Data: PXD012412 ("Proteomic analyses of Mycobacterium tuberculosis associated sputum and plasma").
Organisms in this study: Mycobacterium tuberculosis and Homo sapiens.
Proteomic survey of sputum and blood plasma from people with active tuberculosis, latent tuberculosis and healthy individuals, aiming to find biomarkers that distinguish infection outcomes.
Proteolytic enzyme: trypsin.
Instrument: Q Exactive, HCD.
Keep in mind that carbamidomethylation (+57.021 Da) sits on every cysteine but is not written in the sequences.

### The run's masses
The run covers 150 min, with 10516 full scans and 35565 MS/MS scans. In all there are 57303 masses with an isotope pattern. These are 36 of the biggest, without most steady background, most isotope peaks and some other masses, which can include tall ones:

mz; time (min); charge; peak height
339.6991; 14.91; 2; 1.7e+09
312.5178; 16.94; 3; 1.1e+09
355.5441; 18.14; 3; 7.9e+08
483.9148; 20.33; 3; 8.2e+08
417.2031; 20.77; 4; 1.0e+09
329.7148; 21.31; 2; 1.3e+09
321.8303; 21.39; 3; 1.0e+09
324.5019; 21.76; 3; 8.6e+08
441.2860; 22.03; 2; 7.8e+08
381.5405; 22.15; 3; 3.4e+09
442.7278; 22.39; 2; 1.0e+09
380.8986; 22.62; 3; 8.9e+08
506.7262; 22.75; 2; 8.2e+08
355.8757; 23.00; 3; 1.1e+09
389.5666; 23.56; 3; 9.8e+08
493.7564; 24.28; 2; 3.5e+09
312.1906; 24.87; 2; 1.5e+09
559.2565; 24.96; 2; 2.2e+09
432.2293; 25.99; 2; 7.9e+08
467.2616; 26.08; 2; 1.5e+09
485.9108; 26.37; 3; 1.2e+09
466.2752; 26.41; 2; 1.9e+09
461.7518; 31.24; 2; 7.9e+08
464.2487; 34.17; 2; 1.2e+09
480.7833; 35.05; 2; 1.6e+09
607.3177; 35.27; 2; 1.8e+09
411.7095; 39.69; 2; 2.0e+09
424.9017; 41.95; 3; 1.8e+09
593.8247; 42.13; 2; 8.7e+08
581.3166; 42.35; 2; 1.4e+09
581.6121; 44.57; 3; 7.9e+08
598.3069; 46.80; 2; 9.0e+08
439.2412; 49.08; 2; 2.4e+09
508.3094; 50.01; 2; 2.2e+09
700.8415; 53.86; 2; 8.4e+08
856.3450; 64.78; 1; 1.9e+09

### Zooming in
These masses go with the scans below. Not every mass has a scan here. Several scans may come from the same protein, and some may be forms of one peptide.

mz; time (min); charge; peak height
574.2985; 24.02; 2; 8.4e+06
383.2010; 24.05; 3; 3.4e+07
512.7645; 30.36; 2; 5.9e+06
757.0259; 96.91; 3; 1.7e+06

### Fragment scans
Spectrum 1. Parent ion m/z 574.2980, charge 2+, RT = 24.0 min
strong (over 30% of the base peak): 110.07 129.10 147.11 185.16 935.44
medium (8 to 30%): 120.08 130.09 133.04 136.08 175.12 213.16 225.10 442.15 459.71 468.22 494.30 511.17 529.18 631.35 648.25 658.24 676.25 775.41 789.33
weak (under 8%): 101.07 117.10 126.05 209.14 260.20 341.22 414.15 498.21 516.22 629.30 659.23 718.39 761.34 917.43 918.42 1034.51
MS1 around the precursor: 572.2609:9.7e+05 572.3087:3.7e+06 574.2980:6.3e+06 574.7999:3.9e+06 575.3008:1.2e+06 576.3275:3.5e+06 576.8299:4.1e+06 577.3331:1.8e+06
Fragment matches:
y1 +K 147.11
y2 +I 260.20
y4 +SF 494.30
y5 +H 631.35
y7 +GS 775.41
y8 +C 935.44
y8^2 468.22
y9 +V 1034.51
b2 +LV 213.16
y1-H2O 129.10
y1-NH3 130.09
y8-H2O 917.43
y8-NH3^2 459.71
a2 185.16
internal-SH 225.10
internal-CGSH 442.15
imm H 110.07
imm F 120.08
imm C(cam) 133.04
Peptide: LVCGSHSFIK - 0.99
Protein: Myeloid cell nuclear differentiation antigen (MNDA, P41218)

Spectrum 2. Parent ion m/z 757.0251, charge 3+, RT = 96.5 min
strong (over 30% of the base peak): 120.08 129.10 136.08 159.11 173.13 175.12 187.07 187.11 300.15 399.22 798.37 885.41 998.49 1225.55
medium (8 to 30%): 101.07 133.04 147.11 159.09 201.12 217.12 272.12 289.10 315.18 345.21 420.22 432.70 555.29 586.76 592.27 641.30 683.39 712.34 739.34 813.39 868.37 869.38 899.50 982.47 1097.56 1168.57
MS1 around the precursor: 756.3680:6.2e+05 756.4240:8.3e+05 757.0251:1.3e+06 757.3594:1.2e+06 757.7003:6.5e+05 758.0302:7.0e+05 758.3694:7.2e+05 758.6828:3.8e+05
Fragment matches:
y1 +R 175.12
y6 798.37
y7 +S 885.41
y8 +L 998.49
y9 +V 1097.56
b6 641.30
b7 +A 712.34
b8 +T 813.39
y7-NH3 868.37
internal-SPS 272.12
imm Q 101.07
imm F 120.08
imm C(cam) 133.04
imm Y 136.08
Peptide: NPQGPFATCQAVLSPSEYFR - 0.90
Protein: IgGFc-binding protein (FCGBP, Q9Y6R7)

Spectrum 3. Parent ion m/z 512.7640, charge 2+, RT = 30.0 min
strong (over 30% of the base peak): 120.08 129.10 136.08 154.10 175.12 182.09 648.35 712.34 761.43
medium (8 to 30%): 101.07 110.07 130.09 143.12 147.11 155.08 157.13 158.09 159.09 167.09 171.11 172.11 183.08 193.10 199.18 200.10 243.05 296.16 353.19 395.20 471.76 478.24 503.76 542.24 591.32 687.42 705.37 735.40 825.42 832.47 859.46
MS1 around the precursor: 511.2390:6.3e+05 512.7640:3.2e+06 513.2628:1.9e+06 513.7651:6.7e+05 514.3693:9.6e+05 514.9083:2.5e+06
Fragment matches:
y1 +R 175.12
y3 +GY 395.20
y4 +M[Oxidation] 542.24
y6 +GL 712.34
y7 +I 825.42
b2 +QA 200.10
y1-NH3 158.09
y4-CH4SO 478.24
y5-CH4SO 591.32
y6-CH4SO 648.35
y7-CH4SO 761.43
y8-CH4SO 832.47
b2-H2O 182.09
b2-NH3 183.08
b3-NH3 296.16
a1 101.07
a2 172.11
precursor-H2O^2 503.76
internal-IG-CO 143.12
internal-IG 171.11
imm Y 136.08
Peptide: QAIGLM[Oxidation]GYR - 0.99
Protein: Grancalcin (GCA, P28676)

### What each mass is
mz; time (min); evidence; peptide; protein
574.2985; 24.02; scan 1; LVCGSHSFIK; MNDA
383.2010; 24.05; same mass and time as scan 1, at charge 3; LVCGSHSFIK; MNDA
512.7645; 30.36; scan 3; QAIGLM[Oxidation]GYR; GCA
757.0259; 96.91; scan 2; NPQGPFATCQAVLSPSEYFR; FCGBP